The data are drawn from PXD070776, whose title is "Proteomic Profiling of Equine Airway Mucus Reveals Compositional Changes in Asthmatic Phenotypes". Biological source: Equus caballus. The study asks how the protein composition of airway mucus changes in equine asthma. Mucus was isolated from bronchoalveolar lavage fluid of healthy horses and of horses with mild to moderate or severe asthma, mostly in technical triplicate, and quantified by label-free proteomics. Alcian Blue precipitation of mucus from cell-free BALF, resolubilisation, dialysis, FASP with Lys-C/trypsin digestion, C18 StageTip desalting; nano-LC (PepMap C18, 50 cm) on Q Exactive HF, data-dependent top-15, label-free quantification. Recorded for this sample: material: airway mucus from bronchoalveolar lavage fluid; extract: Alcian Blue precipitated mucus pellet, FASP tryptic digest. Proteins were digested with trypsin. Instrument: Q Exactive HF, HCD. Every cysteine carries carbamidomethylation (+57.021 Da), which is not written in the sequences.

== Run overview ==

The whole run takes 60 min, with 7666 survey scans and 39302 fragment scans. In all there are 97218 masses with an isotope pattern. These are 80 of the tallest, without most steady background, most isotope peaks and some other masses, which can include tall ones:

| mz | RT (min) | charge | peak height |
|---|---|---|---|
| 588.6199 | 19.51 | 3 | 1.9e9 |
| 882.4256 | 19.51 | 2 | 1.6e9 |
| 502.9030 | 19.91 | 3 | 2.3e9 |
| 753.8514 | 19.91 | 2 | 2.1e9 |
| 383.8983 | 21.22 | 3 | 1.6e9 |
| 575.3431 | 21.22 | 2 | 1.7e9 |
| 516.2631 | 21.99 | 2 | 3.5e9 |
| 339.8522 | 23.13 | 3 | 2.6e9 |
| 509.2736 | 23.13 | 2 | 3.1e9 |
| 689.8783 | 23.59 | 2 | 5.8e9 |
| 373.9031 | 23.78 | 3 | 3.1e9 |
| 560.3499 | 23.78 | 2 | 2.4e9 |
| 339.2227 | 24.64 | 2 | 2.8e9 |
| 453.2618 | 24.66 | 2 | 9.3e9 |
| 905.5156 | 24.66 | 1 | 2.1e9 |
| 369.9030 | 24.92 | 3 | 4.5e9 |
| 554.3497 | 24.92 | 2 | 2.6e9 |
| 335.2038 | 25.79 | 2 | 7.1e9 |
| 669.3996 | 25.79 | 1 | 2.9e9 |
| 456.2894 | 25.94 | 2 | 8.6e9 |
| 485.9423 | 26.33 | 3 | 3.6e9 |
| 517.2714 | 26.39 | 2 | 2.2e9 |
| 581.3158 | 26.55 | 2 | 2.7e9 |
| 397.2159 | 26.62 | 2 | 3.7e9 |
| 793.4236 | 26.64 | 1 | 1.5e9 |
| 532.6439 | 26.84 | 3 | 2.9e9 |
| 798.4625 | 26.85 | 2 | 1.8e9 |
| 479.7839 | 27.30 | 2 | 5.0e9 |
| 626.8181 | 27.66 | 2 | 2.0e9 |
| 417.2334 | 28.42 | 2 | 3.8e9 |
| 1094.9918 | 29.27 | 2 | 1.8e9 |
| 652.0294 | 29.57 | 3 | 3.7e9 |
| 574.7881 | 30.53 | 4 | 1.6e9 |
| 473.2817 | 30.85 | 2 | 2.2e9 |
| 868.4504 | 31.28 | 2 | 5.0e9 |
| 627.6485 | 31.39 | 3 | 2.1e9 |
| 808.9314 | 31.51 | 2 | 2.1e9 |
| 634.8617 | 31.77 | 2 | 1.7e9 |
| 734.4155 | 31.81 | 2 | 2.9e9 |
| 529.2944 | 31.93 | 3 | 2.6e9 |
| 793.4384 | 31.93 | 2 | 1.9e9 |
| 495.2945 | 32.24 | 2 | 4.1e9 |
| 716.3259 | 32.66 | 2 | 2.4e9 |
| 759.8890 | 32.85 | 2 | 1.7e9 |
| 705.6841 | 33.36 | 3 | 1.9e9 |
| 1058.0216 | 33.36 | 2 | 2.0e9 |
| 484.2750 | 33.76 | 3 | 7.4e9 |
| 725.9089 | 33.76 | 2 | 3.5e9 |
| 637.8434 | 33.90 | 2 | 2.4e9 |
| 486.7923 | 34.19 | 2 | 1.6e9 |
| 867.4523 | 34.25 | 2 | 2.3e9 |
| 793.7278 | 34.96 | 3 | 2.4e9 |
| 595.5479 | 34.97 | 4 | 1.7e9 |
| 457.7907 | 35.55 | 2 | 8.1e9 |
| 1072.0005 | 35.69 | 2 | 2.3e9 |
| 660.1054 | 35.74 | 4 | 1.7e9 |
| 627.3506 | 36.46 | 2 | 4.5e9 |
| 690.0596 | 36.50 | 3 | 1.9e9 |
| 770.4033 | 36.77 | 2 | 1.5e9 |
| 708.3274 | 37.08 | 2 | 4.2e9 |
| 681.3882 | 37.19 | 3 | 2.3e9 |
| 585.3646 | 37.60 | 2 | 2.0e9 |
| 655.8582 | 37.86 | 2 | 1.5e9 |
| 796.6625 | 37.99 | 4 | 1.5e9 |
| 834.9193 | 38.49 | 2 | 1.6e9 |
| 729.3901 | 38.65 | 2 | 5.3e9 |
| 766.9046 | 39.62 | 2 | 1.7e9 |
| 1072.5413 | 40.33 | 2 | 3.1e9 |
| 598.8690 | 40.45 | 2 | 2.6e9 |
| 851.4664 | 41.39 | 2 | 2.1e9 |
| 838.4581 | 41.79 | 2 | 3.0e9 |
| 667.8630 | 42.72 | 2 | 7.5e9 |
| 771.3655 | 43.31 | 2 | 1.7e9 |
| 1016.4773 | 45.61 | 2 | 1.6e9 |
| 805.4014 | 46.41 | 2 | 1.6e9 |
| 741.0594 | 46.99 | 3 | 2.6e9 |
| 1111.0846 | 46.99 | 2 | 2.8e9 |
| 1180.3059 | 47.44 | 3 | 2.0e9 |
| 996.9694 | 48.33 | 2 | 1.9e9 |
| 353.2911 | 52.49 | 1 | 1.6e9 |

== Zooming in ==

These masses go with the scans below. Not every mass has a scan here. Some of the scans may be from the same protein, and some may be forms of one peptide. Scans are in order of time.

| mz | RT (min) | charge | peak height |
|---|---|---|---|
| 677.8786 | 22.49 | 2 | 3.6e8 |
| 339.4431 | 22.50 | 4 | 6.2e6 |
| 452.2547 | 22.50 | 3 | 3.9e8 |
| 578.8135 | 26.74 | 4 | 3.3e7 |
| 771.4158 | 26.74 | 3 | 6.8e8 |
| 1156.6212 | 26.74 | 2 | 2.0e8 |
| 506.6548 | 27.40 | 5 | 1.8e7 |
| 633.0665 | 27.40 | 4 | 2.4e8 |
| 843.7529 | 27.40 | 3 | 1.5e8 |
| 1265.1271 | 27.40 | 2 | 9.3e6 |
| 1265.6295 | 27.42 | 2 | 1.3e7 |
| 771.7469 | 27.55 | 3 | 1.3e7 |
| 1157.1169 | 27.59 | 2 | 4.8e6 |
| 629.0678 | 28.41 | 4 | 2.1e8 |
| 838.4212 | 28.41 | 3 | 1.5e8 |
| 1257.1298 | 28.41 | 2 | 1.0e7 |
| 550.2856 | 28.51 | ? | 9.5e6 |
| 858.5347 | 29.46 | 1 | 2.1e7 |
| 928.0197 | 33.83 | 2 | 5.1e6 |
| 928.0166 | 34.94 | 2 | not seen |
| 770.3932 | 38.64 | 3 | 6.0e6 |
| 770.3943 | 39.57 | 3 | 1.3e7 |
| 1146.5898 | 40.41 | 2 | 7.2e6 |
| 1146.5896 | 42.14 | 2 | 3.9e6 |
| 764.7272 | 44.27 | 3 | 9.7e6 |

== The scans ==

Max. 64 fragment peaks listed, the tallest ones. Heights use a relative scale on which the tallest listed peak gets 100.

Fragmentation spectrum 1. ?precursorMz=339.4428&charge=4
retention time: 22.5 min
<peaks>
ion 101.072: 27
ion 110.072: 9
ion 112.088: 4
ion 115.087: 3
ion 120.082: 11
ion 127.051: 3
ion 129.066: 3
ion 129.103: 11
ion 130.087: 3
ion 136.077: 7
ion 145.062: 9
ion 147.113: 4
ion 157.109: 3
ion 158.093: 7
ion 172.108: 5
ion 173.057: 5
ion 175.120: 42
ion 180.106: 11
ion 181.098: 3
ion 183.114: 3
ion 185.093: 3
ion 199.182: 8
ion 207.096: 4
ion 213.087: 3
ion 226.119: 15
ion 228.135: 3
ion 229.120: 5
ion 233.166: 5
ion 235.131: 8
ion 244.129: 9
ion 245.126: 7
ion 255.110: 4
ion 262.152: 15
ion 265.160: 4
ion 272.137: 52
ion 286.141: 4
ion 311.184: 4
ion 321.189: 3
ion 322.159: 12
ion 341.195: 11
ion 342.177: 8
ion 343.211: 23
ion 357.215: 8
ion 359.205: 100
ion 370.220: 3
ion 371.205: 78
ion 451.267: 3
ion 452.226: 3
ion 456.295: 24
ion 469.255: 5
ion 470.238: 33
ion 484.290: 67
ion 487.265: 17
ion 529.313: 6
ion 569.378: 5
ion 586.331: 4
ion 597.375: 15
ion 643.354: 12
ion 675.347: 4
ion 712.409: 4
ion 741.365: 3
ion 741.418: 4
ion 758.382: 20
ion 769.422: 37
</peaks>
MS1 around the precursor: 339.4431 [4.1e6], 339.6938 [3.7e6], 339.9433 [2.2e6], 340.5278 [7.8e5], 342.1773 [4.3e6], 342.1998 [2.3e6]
Identified fragments:
| m/z | ion |
|---|---|
| 175.12 | y1 |
| 262.15 | y2 |
| 359.21 | y3 |
| 180.11 | y3²⁺ |
| 487.27 | y4 |
| 586.33 | y5 |
| 643.35 | y6 |
| 758.38 | y7 |
| 272.14 | b2 |
| 371.21 | b3 |
| 484.29 | b4 |
| 597.38 | b5 |
| 712.41 | b6 |
| 769.42 | b7 |
| 157.11 | y1-H2O |
| 158.09 | y1-NH3 |
| 245.13 | y2-NH3 |
| 341.20 | y3-H2O |
| 342.18 | y3-NH3 |
| 469.26 | y4-H2O |
| 470.24 | y4-NH3 |
| 235.13 | y4-H2O²⁺ |
| 255.11 | b2-NH3 |
| 343.21 | a3 |
| 456.30 | a4 |
| 569.38 | a5 |
| 145.06 | int(N(+0.98)G-CO) |
| 173.06 | int(N(+0.98)G) |
| 185.09 | int(PS) |
| 226.12 | int(QP) |
| 228.14 | int(VQ) |
| 229.12 | int(LN(+0.98)) |
| 286.14 | int(LN(+0.98)G) |
| 101.07 | imm. Q |
| 112.09 | imm. R-NH3 |
Candidate sequences:
  RDVLLN(+0.98)GVQPSR 99%

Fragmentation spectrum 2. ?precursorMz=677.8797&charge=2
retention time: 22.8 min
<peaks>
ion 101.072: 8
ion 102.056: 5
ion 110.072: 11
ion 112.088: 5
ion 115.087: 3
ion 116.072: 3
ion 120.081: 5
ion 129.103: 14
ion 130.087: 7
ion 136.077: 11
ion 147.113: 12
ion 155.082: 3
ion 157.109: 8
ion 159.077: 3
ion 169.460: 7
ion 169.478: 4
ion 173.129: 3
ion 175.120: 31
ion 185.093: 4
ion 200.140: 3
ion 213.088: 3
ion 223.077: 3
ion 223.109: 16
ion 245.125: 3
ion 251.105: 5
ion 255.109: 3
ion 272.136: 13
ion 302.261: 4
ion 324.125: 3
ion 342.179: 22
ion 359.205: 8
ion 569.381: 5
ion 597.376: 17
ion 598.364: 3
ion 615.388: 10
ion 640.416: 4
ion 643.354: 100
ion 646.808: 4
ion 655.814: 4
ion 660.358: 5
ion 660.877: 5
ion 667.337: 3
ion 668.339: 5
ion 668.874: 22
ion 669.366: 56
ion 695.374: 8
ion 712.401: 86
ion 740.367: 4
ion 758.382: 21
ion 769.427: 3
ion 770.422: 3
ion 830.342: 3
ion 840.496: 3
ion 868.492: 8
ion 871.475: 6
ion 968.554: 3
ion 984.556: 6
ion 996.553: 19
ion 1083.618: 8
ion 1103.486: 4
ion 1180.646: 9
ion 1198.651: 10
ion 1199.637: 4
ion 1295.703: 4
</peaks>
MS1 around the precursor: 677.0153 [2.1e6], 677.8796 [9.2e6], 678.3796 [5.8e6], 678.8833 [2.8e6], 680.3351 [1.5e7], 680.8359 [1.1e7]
The same neutral mass as scan 1, in a different charge state and at about the same time. The peaks in common include scan 1's b2, b5, b6, b7, y1, y3, y6 and y7.
Identified fragments:
| m/z | ion |
|---|---|
| 175.12 | y1 |
| 359.21 | y3 |
| 643.35 | y6 |
| 758.38 | y7 |
| 871.48 | y8 |
| 984.56 | y9 |
| 1083.62 | y10 |
| 1198.65 | y11 |
| 272.14 | b2 |
| 597.38 | b5 |
| 712.40 | b6 |
| 769.43 | b7 |
| 868.49 | b8 |
| 996.55 | b9 |
| 1180.65 | b11 |
| 157.11 | y1-H2O |
| 245.13 | y2-NH3 |
| 342.18 | y3-NH3 |
| 740.37 | y7-H2O |
| 255.11 | b2-NH3 |
| 695.37 | b6-NH3 |
| 569.38 | a5 |
| 840.50 | a8 |
| 968.55 | a9 |
| 668.87 | precursor-H2O²⁺ |
| 669.37 | precursor-NH3²⁺ |
| 185.09 | int(PS) |
| 101.07 | imm. Q |
| 112.09 | imm. R-NH3 |
Candidate sequences:
  RDVLLN(+0.98)GVQPSR 99%

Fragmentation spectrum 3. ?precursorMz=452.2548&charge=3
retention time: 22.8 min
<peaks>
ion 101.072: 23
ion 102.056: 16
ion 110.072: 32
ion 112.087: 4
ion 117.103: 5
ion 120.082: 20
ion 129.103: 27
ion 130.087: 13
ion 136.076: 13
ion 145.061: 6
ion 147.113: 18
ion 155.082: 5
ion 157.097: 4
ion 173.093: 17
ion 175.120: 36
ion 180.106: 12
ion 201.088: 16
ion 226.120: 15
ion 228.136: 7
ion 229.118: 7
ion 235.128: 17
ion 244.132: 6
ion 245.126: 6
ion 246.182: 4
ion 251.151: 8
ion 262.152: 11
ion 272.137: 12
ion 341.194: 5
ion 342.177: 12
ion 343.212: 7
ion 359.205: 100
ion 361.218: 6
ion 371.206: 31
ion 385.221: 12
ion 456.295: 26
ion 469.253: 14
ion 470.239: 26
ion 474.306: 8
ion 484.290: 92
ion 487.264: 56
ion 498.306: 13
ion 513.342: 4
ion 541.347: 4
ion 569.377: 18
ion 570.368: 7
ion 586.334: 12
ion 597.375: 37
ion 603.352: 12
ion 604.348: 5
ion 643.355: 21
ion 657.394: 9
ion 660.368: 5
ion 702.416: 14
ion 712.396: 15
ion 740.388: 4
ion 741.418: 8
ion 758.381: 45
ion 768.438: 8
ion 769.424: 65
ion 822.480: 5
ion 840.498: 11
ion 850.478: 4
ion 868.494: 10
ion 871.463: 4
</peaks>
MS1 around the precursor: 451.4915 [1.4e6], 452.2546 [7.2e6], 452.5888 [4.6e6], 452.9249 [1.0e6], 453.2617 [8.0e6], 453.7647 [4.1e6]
The same neutral mass as scan 1, in a different charge state and at about the same time. Shared peaks include scan 1's y1, y2, y3, y3²⁺, y4, y5, y6 and y7.
Identified fragments:
| m/z | ion |
|---|---|
| 175.12 | y1 |
| 262.15 | y2 |
| 359.21 | y3 |
| 180.11 | y3²⁺ |
| 487.26 | y4 |
| 586.33 | y5 |
| 643.36 | y6 |
| 758.38 | y7 |
| 871.46 | y8 |
| 272.14 | b2 |
| 371.21 | b3 |
| 484.29 | b4 |
| 597.38 | b5 |
| 712.40 | b6 |
| 769.42 | b7 |
| 868.49 | b8 |
| 245.13 | y2-NH3 |
| 341.19 | y3-H2O |
| 342.18 | y3-NH3 |
| 469.25 | y4-H2O |
| 470.24 | y4-NH3 |
| 235.13 | y4-H2O²⁺ |
| 850.48 | b8-H2O |
| 343.21 | a3 |
| 456.30 | a4 |
| 569.38 | a5 |
| 840.50 | a8 |
| 129.10 | int(GV-CO) |
| 157.10 | int(GV) |
| 226.12 | int(QP) |
| 228.14 | int(VQ) |
| 229.12 | int(LN(+0.98)) |
| 101.07 | imm. Q |
| 112.09 | imm. R-NH3 |
Candidate sequences:
  RDVLLN(+0.98)GVQPSR 99%

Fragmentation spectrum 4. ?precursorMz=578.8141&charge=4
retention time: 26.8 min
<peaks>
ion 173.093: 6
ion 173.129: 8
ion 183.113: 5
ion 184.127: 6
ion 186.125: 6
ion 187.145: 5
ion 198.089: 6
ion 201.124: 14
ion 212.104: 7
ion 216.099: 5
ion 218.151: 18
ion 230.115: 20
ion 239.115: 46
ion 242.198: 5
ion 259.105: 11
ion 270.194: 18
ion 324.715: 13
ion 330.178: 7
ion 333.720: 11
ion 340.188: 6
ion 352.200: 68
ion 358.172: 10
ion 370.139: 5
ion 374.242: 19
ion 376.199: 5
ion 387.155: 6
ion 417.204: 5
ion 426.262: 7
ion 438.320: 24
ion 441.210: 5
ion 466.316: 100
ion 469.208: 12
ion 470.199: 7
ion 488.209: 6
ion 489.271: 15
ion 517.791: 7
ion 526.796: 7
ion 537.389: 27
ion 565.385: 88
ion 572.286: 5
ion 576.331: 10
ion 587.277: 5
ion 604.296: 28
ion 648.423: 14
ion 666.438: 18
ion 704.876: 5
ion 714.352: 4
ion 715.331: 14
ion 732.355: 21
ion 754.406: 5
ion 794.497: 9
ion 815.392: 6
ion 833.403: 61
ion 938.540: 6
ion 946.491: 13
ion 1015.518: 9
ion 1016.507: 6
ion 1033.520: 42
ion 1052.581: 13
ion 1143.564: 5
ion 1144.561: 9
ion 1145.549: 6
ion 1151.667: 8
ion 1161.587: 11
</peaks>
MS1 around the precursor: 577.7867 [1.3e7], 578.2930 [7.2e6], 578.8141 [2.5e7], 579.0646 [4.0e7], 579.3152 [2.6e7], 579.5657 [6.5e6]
Identified fragments:
| m/z | ion |
|---|---|
| 218.15 | y2 |
| 374.24 | y4 |
| 489.27 | y5 |
| 604.30 | y6 |
| 732.36 | y7 |
| 833.40 | y8 |
| 417.20 | y8²⁺ |
| 946.49 | y9 |
| 1033.52 | y10 |
| 1161.59 | y11 |
| 270.19 | b2 |
| 184.13 | b3²⁺ |
| 466.32 | b4 |
| 565.39 | b5 |
| 666.44 | b6 |
| 333.72 | b6²⁺ |
| 794.50 | b7 |
| 426.26 | b8²⁺ |
| 938.54 | b9 |
| 1052.58 | b10 |
| 526.80 | b10²⁺ |
| 1151.67 | b11 |
| 576.33 | b11²⁺ |
| 201.12 | y2-NH3 |
| 587.28 | y6-NH3 |
| 714.35 | y7-H2O |
| 715.33 | y7-NH3 |
| 358.17 | y7-NH3²⁺ |
| 815.39 | y8-H2O |
| 1015.52 | y10-H2O |
| 1016.51 | y10-NH3 |
| 1143.56 | y11-H2O |
| 1144.56 | y11-NH3 |
| 572.29 | y11-H2O²⁺ |
| 648.42 | b6-H2O |
| 324.72 | b6-H2O²⁺ |
| 517.79 | b10-H2O²⁺ |
| 242.20 | a2 |
| 438.32 | a4 |
| 537.39 | a5 |
| 198.09 | int(QS-H2O) |
| 212.10 | int(TQ-H2O) |
| 216.10 | int(QS) |
| 230.12 | int(TQ) |
| 259.11 | int(GSN) |
| 387.16 | int(DDGV) |
Candidate sequences:
  RIPVVTQGSNVQSLTQDDGVAK 99%

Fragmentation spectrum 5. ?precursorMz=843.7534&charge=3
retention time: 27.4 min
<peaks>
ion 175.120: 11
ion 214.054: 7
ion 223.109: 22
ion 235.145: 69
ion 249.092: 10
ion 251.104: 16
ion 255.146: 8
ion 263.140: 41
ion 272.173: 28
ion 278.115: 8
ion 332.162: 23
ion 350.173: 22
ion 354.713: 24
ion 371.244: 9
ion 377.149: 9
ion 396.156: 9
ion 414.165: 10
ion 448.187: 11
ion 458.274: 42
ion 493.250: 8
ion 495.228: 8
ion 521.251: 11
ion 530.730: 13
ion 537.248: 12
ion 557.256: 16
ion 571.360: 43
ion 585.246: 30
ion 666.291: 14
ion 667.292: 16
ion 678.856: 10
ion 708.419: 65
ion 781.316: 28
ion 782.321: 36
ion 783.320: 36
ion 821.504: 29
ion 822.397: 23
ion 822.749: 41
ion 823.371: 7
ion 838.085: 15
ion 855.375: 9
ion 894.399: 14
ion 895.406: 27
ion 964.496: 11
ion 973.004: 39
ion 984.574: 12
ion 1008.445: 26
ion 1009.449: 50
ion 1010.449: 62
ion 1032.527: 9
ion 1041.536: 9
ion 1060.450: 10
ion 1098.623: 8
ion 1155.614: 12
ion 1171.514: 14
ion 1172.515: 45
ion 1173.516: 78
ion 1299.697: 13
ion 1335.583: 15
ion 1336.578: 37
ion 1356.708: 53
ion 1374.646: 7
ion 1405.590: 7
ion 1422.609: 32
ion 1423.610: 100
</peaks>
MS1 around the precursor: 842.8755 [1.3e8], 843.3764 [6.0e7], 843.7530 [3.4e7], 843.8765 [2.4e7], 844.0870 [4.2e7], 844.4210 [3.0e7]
Identified fragments:
| m/z | ion |
|---|---|
| 175.12 | y1 |
| 272.17 | y2 |
| 371.24 | y3 |
| 458.27 | y4 |
| 571.36 | y5 |
| 708.42 | y6 |
| 354.71 | y6²⁺ |
| 821.50 | y7 |
| 984.57 | y8 |
| 1098.62 | y9 |
| 1155.61 | y10 |
| 1299.70 | y12 |
| 1356.71 | y13 |
| 678.86 | y13²⁺ |
| 973.00 | y18²⁺ |
| 1041.54 | y19²⁺ |
| 249.09 | b2 |
| 377.15 | b3 |
| 448.19 | b4 |
| 585.25 | b5 |
| 1060.45 | b9 |
| 530.73 | b9²⁺ |
| 255.15 | y2-NH3 |
| 964.50 | y18-NH3²⁺ |
| 1032.53 | y19-H2O²⁺ |
| 521.25 | b5-CH4SO |
| 895.41 | b8-CH4SO |
| 557.26 | a5 |
| 838.09 | precursor-NH3³⁺ |
Candidate sequences:
  TM(+15.99)QAHPYNTLGGSGNYLHLSVPR 99%
Probable second peptide in the scan: VYSYYNLDETCTR [z=2] - b2 263.14, b3 350.17, y4 537.25, y5 666.29, y6 781.32, y7 894.40, y8 1008.45, y9 1171.51

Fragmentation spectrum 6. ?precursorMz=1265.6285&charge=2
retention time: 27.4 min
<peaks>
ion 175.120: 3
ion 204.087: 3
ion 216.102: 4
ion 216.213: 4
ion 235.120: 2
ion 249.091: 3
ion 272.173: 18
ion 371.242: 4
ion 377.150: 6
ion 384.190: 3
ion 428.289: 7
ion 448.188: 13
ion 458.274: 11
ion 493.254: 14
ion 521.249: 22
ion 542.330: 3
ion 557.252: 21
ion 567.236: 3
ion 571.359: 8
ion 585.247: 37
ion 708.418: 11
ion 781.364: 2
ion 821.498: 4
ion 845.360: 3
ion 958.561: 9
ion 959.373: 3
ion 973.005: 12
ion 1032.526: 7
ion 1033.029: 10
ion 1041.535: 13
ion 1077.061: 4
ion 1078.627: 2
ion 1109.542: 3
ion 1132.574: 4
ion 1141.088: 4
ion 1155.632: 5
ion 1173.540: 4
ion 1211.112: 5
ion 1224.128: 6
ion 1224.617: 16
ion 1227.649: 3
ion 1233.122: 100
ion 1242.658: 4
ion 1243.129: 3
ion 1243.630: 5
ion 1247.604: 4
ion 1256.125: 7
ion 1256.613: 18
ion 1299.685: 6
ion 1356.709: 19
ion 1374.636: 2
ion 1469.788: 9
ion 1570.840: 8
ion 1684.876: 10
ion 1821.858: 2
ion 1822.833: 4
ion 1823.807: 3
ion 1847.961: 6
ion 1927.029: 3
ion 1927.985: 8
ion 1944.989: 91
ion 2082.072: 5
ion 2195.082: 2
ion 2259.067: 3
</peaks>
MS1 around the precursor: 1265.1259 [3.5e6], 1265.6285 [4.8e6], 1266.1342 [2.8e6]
Identified fragments:
| m/z | ion |
|---|---|
| 175.12 | y1 |
| 272.17 | y2 |
| 371.24 | y3 |
| 458.27 | y4 |
| 571.36 | y5 |
| 708.42 | y6 |
| 821.50 | y7 |
| 1155.63 | y10 |
| 1242.66 | y11 |
| 1299.69 | y12 |
| 1356.71 | y13 |
| 1469.79 | y14 |
| 1570.84 | y15 |
| 1684.88 | y16 |
| 1847.96 | y17 |
| 1944.99 | y18 |
| 973.01 | y18²⁺ |
| 2082.07 | y19 |
| 1041.54 | y19²⁺ |
| 1077.06 | y20²⁺ |
| 1141.09 | y21²⁺ |
| 249.09 | b2 |
| 377.15 | b3 |
| 448.19 | b4 |
| 585.25 | b5 |
| 845.36 | b7 |
| 1173.54 | b10 |
| 1927.99 | y18-NH3 |
| 1032.53 | y19-H2O²⁺ |
| 1033.03 | y19-NH3²⁺ |
| 1132.57 | y21-NH3²⁺ |
| 384.19 | b4-CH4SO |
| 521.25 | b5-CH4SO |
| 567.24 | b5-H2O |
| 781.36 | b7-CH4SO |
| 1109.54 | b10-CH4SO |
| 557.25 | a5 |
| 1233.12 | precursor-CH4SO²⁺ |
| 1256.13 | precursor-H2O²⁺ |
| 1256.61 | precursor-NH3²⁺ |
| 235.12 | int(HP) |
Candidate sequences:
  TM(+15.99)QAHPYNTLGGSGNYLHLSVPR selected as M+1 99%

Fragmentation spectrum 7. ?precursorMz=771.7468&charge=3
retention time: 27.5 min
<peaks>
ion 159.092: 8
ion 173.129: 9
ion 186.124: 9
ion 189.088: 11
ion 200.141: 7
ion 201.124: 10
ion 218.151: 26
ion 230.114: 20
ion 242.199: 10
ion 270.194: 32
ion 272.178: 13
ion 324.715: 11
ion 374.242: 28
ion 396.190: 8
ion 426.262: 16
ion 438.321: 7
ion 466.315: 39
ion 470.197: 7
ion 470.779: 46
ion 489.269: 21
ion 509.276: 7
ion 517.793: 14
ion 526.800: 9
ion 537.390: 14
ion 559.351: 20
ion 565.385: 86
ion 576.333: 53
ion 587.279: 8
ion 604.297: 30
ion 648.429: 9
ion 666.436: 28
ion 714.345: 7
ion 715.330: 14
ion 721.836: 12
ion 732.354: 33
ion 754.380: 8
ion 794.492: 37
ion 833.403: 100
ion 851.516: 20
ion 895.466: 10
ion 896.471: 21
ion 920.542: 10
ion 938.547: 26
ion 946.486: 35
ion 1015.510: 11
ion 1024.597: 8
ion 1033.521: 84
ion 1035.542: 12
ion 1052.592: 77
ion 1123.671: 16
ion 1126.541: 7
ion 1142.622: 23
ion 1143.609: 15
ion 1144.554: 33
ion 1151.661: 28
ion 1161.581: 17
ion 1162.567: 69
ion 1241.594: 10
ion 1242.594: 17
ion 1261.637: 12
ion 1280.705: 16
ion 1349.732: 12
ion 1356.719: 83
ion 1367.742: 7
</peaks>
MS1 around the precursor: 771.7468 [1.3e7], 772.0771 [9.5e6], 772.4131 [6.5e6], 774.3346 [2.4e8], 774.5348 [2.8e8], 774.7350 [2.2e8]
Against scan 4, this peptide measures about 0.99 Da heavier. Shared peaks include that scan's y2, y4, y5, y6, y7, y8, y9 and y10. Shifted by that mass: scan 4's y11 to 1162.57.
Identified fragments:
| m/z | ion |
|---|---|
| 218.15 | y2 |
| 374.24 | y4 |
| 489.27 | y5 |
| 604.30 | y6 |
| 732.35 | y7 |
| 833.40 | y8 |
| 946.49 | y9 |
| 1033.52 | y10 |
| 1162.57 | y11 |
| 1261.64 | y12 |
| 270.19 | b2 |
| 466.32 | b4 |
| 565.39 | b5 |
| 666.44 | b6 |
| 794.49 | b7 |
| 851.52 | b8 |
| 426.26 | b8²⁺ |
| 938.55 | b9 |
| 1052.59 | b10 |
| 526.80 | b10²⁺ |
| 1151.66 | b11 |
| 576.33 | b11²⁺ |
| 1280.71 | b12 |
| 1367.74 | b13 |
| 200.14 | y2-H2O |
| 201.12 | y2-NH3 |
| 714.35 | y7-H2O |
| 715.33 | y7-NH3 |
| 1015.51 | y10-H2O |
| 1144.55 | y11-H2O |
| 648.43 | b6-H2O |
| 324.72 | b6-H2O²⁺ |
| 920.54 | b9-H2O |
| 517.79 | b10-H2O²⁺ |
| 1349.73 | b13-H2O |
| 242.20 | a2 |
| 438.32 | a4 |
| 537.39 | a5 |
| 1024.60 | a10 |
| 1123.67 | a11 |
| 230.11 | int(TQ) |
Candidate sequences:
  RIPVVTQGSNVQ(+0.98)SLTQDDGVAK 95%

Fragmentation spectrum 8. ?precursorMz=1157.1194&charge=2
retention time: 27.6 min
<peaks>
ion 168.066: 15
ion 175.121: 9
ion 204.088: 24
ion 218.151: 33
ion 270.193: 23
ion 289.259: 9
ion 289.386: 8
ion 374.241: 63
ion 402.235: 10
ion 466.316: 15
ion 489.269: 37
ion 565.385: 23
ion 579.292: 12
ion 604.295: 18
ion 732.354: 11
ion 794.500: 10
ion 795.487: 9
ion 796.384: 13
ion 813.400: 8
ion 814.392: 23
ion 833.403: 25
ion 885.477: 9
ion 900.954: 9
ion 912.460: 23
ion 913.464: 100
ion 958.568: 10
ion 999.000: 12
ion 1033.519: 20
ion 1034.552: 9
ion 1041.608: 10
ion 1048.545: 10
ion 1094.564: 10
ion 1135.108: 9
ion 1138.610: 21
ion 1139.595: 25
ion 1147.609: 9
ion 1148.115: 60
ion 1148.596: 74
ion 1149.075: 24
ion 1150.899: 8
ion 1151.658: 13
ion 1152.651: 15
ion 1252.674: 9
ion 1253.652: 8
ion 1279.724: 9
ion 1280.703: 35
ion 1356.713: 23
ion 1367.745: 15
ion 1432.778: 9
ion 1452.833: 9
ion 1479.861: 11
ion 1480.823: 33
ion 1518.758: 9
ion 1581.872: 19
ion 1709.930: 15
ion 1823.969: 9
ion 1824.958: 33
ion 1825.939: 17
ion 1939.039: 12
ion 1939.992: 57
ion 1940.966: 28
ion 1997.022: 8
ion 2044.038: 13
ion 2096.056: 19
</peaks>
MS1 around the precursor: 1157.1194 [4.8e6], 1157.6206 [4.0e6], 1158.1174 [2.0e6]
Same neutral mass as scan 7, at another charge and at about the same time. A modification may sit on another residue here, which would move the fragments between the two sites. Recurring here: scan 7's b13, y2, y4, y5, y6, y7, y8 and y10.
Identified fragments:
| m/z | ion |
|---|---|
| 218.15 | y2 |
| 374.24 | y4 |
| 489.27 | y5 |
| 604.30 | y6 |
| 732.35 | y7 |
| 833.40 | y8 |
| 1033.52 | y10 |
| 1518.76 | y15 |
| 2044.04 | y20 |
| 270.19 | b2 |
| 466.32 | b4 |
| 565.39 | b5 |
| 795.49 | b7 |
| 1152.65 | b11 |
| 1280.70 | b12 |
| 1367.75 | b13 |
| 1480.82 | b14 |
| 1581.87 | b15 |
| 1709.93 | b16 |
| 1824.96 | b17 |
| 1939.99 | b18 |
| 1997.02 | b19 |
| 999.00 | b19²⁺ |
| 2096.06 | b20 |
| 1048.55 | b20²⁺ |
| 1452.83 | a14 |
| 1148.12 | precursor-H2O²⁺ |
| 1148.60 | precursor-NH3²⁺ |
Candidate sequences:
  RIPVVTQ(+0.98)GSNVQSLTQDDGVAK 60%
  RIPVVTQGSNVQ(+0.98)SLTQDDGVAK 30%
  RIPVVTQGSN(+0.98)VQSLTQDDGVAK 10%

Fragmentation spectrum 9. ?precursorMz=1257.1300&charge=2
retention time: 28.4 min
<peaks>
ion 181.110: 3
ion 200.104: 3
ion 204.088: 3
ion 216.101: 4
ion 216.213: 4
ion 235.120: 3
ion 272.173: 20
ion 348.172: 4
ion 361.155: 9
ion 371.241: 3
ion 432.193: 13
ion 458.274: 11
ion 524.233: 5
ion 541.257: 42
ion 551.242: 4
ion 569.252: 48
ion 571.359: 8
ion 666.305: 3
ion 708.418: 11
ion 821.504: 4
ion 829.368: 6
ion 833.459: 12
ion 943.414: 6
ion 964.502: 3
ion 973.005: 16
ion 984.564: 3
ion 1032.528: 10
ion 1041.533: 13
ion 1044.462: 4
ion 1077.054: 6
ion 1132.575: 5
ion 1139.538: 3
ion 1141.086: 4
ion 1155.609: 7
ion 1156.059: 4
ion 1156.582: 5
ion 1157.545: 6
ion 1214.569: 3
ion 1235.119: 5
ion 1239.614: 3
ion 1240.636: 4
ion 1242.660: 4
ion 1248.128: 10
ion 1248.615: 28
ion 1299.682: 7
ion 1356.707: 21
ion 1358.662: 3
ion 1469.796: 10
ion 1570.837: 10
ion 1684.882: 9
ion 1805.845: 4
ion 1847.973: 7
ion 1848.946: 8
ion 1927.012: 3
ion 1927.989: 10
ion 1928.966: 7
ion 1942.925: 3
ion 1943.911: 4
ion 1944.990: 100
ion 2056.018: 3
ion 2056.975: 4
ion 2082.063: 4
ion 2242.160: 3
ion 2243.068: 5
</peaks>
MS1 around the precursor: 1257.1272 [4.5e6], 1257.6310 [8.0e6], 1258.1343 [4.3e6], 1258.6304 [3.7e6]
Compared with scan 5, this peptide measures about 15.99 Da lighter. Shared peaks include scan 5's y5, y6, y7, y8, y12, y13, y18²⁺ and y19²⁺. Moved by the same mass: scan 5's b3 to 361.16, b4 to 432.19, b5 to 569.25, b9 to 1044.46.
Identified fragments:
| m/z | ion |
|---|---|
| 272.17 | y2 |
| 371.24 | y3 |
| 458.27 | y4 |
| 571.36 | y5 |
| 708.42 | y6 |
| 821.50 | y7 |
| 984.56 | y8 |
| 1242.66 | y11 |
| 1299.68 | y12 |
| 1356.71 | y13 |
| 1469.80 | y14 |
| 1570.84 | y15 |
| 1684.88 | y16 |
| 1944.99 | y18 |
| 973.01 | y18²⁺ |
| 2082.06 | y19 |
| 1041.53 | y19²⁺ |
| 1077.05 | y20²⁺ |
| 1141.09 | y21²⁺ |
| 361.16 | b3 |
| 432.19 | b4 |
| 569.25 | b5 |
| 666.31 | b6 |
| 829.37 | b7 |
| 943.41 | b8 |
| 1044.46 | b9 |
| 1157.55 | b10 |
| 1214.57 | b11 |
| 1805.85 | b17 |
| 1927.99 | y18-NH3 |
| 1032.53 | y19-H2O²⁺ |
| 1132.58 | y21-NH3²⁺ |
| 551.24 | b5-H2O |
| 1139.54 | b10-H2O |
| 541.26 | a5 |
| 1248.13 | precursor-H2O²⁺ |
| 1248.62 | precursor-NH3²⁺ |
| 200.10 | int(QA) |
| 235.12 | int(HP) |
Candidate sequences:
  TMQAHPYNTLGGSGNYLHLSVPR 99%

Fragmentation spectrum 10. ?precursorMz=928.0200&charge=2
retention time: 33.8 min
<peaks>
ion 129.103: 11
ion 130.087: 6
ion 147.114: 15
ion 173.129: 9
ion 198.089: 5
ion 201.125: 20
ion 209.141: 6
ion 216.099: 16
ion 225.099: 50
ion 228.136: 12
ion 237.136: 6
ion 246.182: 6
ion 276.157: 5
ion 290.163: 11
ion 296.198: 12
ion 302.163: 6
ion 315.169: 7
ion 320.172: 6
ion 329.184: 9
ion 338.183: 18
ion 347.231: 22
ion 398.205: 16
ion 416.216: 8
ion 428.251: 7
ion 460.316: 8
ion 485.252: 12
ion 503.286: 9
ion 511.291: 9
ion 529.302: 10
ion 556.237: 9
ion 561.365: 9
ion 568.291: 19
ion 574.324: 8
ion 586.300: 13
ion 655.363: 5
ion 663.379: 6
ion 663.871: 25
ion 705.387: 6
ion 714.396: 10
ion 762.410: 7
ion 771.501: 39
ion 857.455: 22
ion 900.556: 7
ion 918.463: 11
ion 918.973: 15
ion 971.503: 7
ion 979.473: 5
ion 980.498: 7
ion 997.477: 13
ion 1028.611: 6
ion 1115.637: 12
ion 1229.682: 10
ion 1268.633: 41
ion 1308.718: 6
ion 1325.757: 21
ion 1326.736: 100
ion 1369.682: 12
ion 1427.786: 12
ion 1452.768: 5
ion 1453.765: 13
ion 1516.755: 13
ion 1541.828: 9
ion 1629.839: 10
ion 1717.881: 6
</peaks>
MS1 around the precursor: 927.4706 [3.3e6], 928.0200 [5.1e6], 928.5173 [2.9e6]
Identified fragments:
| m/z | ion |
|---|---|
| 147.11 | y1 |
| 246.18 | y2 |
| 347.23 | y3 |
| 460.32 | y4 |
| 561.37 | y5 |
| 771.50 | y7 |
| 1028.61 | y9 |
| 1115.64 | y10 |
| 1229.68 | y11 |
| 1326.74 | y12 |
| 663.87 | y12²⁺ |
| 1427.79 | y13 |
| 714.40 | y13²⁺ |
| 1541.83 | y14 |
| 201.13 | b2 |
| 428.25 | b4 |
| 529.30 | b5 |
| 129.10 | y1-H2O |
| 130.09 | y1-NH3 |
| 1308.72 | y12-H2O |
| 655.36 | y12-NH3²⁺ |
| 705.39 | y13-H2O²⁺ |
| 762.41 | y14-H2O²⁺ |
| 296.20 | b3-H2O |
| 511.29 | b5-H2O |
| 173.13 | a2 |
| 198.09 | int(NT-H2O) |
| 216.10 | int(NT) |
| 228.14 | int(IN) |
| 315.17 | int(SIN) |
| 329.18 | int(INT) |
| 416.22 | int(SINT) |
| 556.24 | int(PNSQQ(+0.98)) |
Candidate sequences:
  LSINTPNSQQ(+0.98)PLTITVK 90%
  LSINTPNSQ(+0.98)QPLTITVK 10%

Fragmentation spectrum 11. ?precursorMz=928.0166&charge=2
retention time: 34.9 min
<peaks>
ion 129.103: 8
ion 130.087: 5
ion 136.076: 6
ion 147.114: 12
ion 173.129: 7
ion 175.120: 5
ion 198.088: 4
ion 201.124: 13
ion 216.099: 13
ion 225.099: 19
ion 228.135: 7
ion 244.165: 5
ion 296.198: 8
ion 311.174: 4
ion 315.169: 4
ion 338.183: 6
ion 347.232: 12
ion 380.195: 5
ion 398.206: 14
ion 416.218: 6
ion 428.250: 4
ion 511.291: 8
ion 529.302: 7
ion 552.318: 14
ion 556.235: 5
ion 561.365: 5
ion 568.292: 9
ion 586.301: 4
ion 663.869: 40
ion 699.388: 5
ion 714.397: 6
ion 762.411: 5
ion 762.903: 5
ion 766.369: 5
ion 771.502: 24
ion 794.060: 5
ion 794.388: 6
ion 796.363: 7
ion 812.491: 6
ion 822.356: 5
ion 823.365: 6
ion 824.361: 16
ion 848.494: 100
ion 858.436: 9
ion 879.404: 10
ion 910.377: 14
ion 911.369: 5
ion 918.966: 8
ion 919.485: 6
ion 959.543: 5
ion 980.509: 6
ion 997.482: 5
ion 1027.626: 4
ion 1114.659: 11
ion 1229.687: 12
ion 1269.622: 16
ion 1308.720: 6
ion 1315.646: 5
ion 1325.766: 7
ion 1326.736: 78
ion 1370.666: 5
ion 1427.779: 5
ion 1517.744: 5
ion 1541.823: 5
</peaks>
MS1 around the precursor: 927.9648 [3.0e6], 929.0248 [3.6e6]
Same precursor as scan 10. A modification may sit on another residue here, which would move the fragments between the two sites. The peaks in common include that scan's y5, y7, y11, y12, y12²⁺, y13, y13²⁺ and y14.
Identified fragments:
| m/z | ion |
|---|---|
| 147.11 | y1 |
| 347.23 | y3 |
| 561.37 | y5 |
| 771.50 | y7 |
| 1027.63 | y9 |
| 1114.66 | y10 |
| 1229.69 | y11 |
| 1326.74 | y12 |
| 663.87 | y12²⁺ |
| 1427.78 | y13 |
| 714.40 | y13²⁺ |
| 1541.82 | y14 |
| 201.12 | b2 |
| 428.25 | b4 |
| 529.30 | b5 |
| 129.10 | y1-H2O |
| 130.09 | y1-NH3 |
| 1308.72 | y12-H2O |
| 762.41 | y14-H2O²⁺ |
| 762.90 | y14-NH3²⁺ |
| 296.20 | b3-H2O |
| 511.29 | b5-H2O |
| 173.13 | a2 |
| 198.09 | int(NT-H2O) |
| 216.10 | int(NT) |
| 228.14 | int(IN) |
| 315.17 | int(SIN) |
| 416.22 | int(SINT) |
Candidate sequences:
  LSINTPN(+0.98)SQQPLTITVK 98%

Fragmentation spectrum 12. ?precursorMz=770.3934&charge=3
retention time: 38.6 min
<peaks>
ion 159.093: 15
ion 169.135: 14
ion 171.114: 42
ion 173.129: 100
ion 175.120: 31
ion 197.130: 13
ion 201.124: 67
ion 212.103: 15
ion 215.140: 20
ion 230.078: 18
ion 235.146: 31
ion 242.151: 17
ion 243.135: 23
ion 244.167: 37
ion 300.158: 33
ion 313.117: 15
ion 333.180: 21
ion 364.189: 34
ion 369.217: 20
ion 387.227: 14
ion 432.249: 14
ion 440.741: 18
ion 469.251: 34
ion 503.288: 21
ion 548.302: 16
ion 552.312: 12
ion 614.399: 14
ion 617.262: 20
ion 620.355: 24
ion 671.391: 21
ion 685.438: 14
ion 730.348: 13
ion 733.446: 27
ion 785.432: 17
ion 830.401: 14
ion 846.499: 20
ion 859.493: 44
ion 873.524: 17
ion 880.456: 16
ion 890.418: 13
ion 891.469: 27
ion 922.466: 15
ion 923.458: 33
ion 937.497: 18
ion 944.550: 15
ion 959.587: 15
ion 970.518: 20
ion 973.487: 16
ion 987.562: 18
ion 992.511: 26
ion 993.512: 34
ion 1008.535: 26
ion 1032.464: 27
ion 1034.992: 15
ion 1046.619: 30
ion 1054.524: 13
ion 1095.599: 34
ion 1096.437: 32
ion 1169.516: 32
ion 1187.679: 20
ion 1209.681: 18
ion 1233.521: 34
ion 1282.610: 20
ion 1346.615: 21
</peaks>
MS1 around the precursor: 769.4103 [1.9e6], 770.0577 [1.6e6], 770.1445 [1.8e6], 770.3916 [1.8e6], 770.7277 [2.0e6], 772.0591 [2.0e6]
Identified fragments:
| m/z | ion |
|---|---|
| 175.12 | y1 |
| 1233.52 | y11 |
| 617.26 | y11²⁺ |
| 1346.62 | y12 |
| 730.35 | y13²⁺ |
| 830.40 | y15²⁺ |
| 923.46 | y17²⁺ |
| 1054.52 | y19²⁺ |
| 201.12 | b2 |
| 364.19 | b3 |
| 1032.46 | y10-CH4SO |
| 1169.52 | y11-CH4SO |
| 1282.61 | y12-CH4SO |
| 944.55 | b9-H2O |
| 173.13 | a2 |
| 300.16 | int(VEA) |
| 387.23 | int(VSVT) |
Candidate sequences:
  SLYVSVTVILHSGSDM(+15.99)VEAER selected as M+1 90%

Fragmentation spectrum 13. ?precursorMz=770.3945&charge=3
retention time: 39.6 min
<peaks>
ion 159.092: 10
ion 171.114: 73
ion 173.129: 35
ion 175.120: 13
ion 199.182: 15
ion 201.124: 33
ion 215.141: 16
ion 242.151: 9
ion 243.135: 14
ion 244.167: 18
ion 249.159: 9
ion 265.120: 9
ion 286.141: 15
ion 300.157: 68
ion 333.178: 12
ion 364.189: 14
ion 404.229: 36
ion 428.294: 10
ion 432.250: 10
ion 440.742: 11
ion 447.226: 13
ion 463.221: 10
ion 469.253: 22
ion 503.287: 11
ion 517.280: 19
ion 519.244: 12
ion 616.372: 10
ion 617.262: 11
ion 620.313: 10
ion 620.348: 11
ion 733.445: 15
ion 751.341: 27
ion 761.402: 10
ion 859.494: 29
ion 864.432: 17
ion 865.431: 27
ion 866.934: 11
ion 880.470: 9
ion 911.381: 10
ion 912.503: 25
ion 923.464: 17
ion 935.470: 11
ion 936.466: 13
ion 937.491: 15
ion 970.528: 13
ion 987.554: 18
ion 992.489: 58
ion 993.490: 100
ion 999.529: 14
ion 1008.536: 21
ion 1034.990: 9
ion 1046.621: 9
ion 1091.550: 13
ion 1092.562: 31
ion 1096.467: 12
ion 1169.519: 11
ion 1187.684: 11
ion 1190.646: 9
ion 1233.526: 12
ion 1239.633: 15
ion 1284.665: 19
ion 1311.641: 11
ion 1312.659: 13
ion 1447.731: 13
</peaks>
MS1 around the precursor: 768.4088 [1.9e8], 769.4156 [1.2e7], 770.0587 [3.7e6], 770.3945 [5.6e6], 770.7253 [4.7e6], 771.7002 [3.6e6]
Identified fragments:
| m/z | ion |
|---|---|
| 175.12 | y1 |
| 1096.47 | y10 |
| 1233.53 | y11 |
| 617.26 | y11²⁺ |
| 923.46 | y17²⁺ |
| 201.12 | b2 |
| 364.19 | b3 |
| 1169.52 | y11-CH4SO |
| 173.13 | a2 |
Candidate sequences:
  SLYVSVTVILHSGSDM(+15.99)VEAER selected as M+1 75%

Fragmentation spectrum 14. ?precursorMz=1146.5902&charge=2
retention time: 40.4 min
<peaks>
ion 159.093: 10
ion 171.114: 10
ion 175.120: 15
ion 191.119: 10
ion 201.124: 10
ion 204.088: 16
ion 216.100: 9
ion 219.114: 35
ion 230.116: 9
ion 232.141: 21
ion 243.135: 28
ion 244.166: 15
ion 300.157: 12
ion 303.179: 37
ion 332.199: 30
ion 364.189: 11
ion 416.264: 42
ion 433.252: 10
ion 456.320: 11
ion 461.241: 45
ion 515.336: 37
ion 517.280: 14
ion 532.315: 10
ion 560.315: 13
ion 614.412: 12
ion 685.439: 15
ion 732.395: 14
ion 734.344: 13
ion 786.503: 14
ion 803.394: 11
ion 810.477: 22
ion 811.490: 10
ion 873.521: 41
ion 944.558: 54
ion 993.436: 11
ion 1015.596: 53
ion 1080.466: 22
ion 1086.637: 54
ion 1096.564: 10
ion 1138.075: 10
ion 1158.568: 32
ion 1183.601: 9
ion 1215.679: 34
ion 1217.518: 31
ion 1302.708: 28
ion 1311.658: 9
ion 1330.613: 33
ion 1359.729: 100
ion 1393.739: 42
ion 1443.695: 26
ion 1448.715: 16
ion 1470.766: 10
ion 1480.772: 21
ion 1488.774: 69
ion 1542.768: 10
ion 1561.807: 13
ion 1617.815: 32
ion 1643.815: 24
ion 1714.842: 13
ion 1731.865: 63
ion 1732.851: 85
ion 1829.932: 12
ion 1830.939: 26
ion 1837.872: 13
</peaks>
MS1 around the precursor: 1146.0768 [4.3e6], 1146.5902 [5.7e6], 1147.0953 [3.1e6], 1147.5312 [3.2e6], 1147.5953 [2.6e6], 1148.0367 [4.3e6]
Identified fragments:
| m/z | ion |
|---|---|
| 175.12 | y1 |
| 993.44 | y9 |
| 1080.47 | y10 |
| 1217.52 | y11 |
| 1330.61 | y12 |
| 1443.70 | y13 |
| 1542.77 | y14 |
| 1643.82 | y15 |
| 1829.93 | y17 |
| 201.12 | b2 |
| 364.19 | b3 |
| 732.40 | b7-H2O |
| 944.56 | b9-H2O |
| 1138.08 | precursor-NH3²⁺ |
Candidate sequences:
  SLYVSVTVILHSGSDMVEAER 99%
Probable second peptide in the scan: AFLEVNEEGSEAAASTAVVIAGR [z=2] - b2 219.11, y2 232.14, y3 303.18, b3 332.20, y4 416.26, b4 461.24, y5 515.34, b5 560.32, y7 685.44, b7 803.39, y9 873.52, y11 1015.60, y12 1086.64, y13 1215.68, y14 1302.71, y15 1359.73, y16 1488.77, y17 1617.82, y18 1731.87, y19 1830.94

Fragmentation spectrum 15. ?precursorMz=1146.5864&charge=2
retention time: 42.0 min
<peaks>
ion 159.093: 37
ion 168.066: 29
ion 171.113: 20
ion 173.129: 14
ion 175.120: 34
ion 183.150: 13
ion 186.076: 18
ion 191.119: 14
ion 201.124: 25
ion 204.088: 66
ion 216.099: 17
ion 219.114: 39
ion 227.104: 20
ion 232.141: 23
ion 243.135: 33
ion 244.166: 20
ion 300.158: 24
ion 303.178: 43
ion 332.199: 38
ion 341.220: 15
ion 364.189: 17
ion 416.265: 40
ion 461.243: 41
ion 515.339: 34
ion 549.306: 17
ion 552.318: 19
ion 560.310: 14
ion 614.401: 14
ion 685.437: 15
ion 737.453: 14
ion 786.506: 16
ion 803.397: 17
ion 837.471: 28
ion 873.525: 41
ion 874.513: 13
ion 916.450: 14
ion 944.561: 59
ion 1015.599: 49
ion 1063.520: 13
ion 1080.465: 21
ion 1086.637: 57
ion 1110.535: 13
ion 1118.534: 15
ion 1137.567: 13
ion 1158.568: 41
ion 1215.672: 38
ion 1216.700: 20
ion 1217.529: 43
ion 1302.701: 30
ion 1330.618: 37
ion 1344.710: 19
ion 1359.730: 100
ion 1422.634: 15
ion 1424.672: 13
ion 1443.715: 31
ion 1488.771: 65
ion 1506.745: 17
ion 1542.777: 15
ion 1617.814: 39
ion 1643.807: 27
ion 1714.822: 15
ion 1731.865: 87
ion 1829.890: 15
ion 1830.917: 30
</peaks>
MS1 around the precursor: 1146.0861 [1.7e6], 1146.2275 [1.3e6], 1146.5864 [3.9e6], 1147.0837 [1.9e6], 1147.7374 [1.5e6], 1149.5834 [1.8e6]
Same precursor as scan 14, but 2 min later. Shared peaks include that scan's b3, y1, y10, y11, y12, y13, y14 and y15.
Identified fragments:
| m/z | ion |
|---|---|
| 175.12 | y1 |
| 1080.47 | y10 |
| 1217.53 | y11 |
| 1330.62 | y12 |
| 1443.72 | y13 |
| 1542.78 | y14 |
| 1643.81 | y15 |
| 1829.89 | y17 |
| 201.12 | b2 |
| 364.19 | b3 |
| 944.56 | b9-H2O |
| 173.13 | a2 |
| 1137.57 | precursor-H2O²⁺ |
Candidate sequences:
  SLYVSVTVILHSGSDMVEAER 98%
Probable second peptide in the scan: AFLEVNEEGSEAAASTAVVIAGR [z=2] - b2 219.11, y2 232.14, y3 303.18, b3 332.20, y4 416.27, b4 461.24, b5 560.31, y6 614.40, y7 685.44, b7 803.40, y9 873.53, y11 1015.60, y12 1086.64, y13 1215.67, y14 1302.70, y15 1359.73, y16 1488.77, y17 1617.81, y18 1731.87

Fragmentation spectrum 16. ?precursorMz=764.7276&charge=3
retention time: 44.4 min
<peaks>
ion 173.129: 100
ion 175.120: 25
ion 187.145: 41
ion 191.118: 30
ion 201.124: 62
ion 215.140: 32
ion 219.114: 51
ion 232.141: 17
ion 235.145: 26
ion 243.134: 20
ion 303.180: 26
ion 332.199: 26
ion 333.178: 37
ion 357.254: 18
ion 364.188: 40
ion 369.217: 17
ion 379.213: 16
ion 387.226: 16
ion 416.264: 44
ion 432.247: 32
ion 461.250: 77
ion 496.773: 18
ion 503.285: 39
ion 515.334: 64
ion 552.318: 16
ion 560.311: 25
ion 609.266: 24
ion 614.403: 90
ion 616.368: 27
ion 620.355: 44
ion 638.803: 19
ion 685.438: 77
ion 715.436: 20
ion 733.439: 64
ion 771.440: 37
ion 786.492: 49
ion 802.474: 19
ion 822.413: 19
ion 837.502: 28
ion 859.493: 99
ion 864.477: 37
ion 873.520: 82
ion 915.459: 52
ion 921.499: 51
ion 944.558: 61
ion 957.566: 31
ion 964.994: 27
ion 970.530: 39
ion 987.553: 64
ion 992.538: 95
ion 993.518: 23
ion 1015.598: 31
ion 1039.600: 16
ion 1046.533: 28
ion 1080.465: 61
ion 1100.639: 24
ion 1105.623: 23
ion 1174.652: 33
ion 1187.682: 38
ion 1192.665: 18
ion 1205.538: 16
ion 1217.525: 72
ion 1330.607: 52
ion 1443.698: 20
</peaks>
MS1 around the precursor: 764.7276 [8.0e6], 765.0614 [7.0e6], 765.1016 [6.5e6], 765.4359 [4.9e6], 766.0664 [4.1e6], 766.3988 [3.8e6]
The same neutral mass as scan 15, in a different charge state, but 2 min later. Recurring here: that scan's b2, b3, y1, y10, y11, y12 and y13.
Identified fragments:
| m/z | ion |
|---|---|
| 175.12 | y1 |
| 1080.47 | y10 |
| 1217.53 | y11 |
| 609.27 | y11²⁺ |
| 1330.61 | y12 |
| 1443.70 | y13 |
| 822.41 | y15²⁺ |
| 915.46 | y17²⁺ |
| 964.99 | y18²⁺ |
| 1046.53 | y19²⁺ |
| 201.12 | b2 |
| 364.19 | b3 |
| 944.56 | b9-H2O |
| 173.13 | a2 |
| 387.23 | int(VSVT) |
Candidate sequences:
  SLYVSVTVILHSGSDMVEAER 90%
Probable second peptide in the scan: AFLEVNEEGSEAAASTAVVIAGR [z=3] - b2 219.11, y2 232.14, y3 303.18, b3 332.20, y4 416.26, y5 515.33, b5 560.31, y6 614.40, y7 685.44, y8 786.49, y9 873.52, y11 1015.60, b11 1205.54

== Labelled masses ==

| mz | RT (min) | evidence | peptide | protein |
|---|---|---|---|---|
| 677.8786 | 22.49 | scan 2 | RDVLLN(+0.98)GVQPSR | Complement C3 (A0A9L0RG95) |
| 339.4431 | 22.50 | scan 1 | RDVLLN(+0.98)GVQPSR | Complement C3 (A0A9L0RG95) |
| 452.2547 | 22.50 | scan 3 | RDVLLN(+0.98)GVQPSR | Complement C3 (A0A9L0RG95) |
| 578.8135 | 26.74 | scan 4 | RIPVVTQGSNVQSLTQDDGVAK | Complement C3 (A0A9L0RG95) |
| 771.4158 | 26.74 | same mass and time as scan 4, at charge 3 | RIPVVTQGSNVQSLTQDDGVAK | Complement C3 (A0A9L0RG95) |
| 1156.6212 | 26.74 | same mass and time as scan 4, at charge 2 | RIPVVTQGSNVQSLTQDDGVAK | Complement C3 (A0A9L0RG95) |
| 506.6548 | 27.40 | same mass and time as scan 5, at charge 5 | TM(+15.99)QAHPYNTLGGSGNYLHLSVPR | Complement C3 (A0A9L0RG95) |
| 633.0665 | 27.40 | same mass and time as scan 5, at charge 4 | TM(+15.99)QAHPYNTLGGSGNYLHLSVPR | Complement C3 (A0A9L0RG95) |
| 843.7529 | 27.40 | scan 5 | TM(+15.99)QAHPYNTLGGSGNYLHLSVPR | Complement C3 (A0A9L0RG95) |
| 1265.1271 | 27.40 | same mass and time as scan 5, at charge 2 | TM(+15.99)QAHPYNTLGGSGNYLHLSVPR | Complement C3 (A0A9L0RG95) |
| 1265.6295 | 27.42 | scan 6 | TM(+15.99)QAHPYNTLGGSGNYLHLSVPR selected as M+1 | Complement C3 (A0A9L0RG95) |
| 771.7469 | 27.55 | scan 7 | RIPVVTQGSNVQ(+0.98)SLTQDDGVAK | Complement C3 (A0A9L0RG95) |
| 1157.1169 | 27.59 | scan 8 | RIPVVTQ(+0.98)GSNVQSLTQDDGVAK (site uncertain) | Complement C3 (A0A9L0RG95) |
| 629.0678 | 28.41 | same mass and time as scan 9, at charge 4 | TMQAHPYNTLGGSGNYLHLSVPR | Complement C3 (A0A9L0RG95) |
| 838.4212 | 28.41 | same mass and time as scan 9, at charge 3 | TMQAHPYNTLGGSGNYLHLSVPR | Complement C3 (A0A9L0RG95) |
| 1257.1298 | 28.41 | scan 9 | TMQAHPYNTLGGSGNYLHLSVPR | Complement C3 (A0A9L0RG95) |
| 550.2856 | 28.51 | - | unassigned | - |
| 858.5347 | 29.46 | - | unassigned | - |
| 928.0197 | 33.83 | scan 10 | LSINTPNSQQ(+0.98)PLTITVK (site uncertain) | Complement C3 (A0A9L0RG95) |
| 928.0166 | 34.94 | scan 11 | LSINTPN(+0.98)SQQPLTITVK | Complement C3 (A0A9L0RG95) |
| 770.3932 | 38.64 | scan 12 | SLYVSVTVILHSGSDM(+15.99)VEAER selected as M+1 | Complement C3 (A0A9L0RG95) |
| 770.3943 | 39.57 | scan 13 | SLYVSVTVILHSGSDM(+15.99)VEAER selected as M+1 (uncertain) | Complement C3 (A0A9L0RG95), if the peptide is right |
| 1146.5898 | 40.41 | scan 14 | SLYVSVTVILHSGSDMVEAER | Complement C3 (A0A9L0RG95) |
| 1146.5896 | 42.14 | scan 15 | SLYVSVTVILHSGSDMVEAER | Complement C3 (A0A9L0RG95) |
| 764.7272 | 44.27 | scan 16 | SLYVSVTVILHSGSDMVEAER | Complement C3 (A0A9L0RG95) |

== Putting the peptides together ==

- Scans 1, 2, 3, 4, 5, 6, 7, 8, 9, 10, 11, 12, 14, 15 and 16: 5 peptides of Complement C3 (C3, A0A9L0RG95). These scans cover residues 377-388, 396-416, 459-497 and 512-534 of its 1736 residues. Scan 13 may belong here too.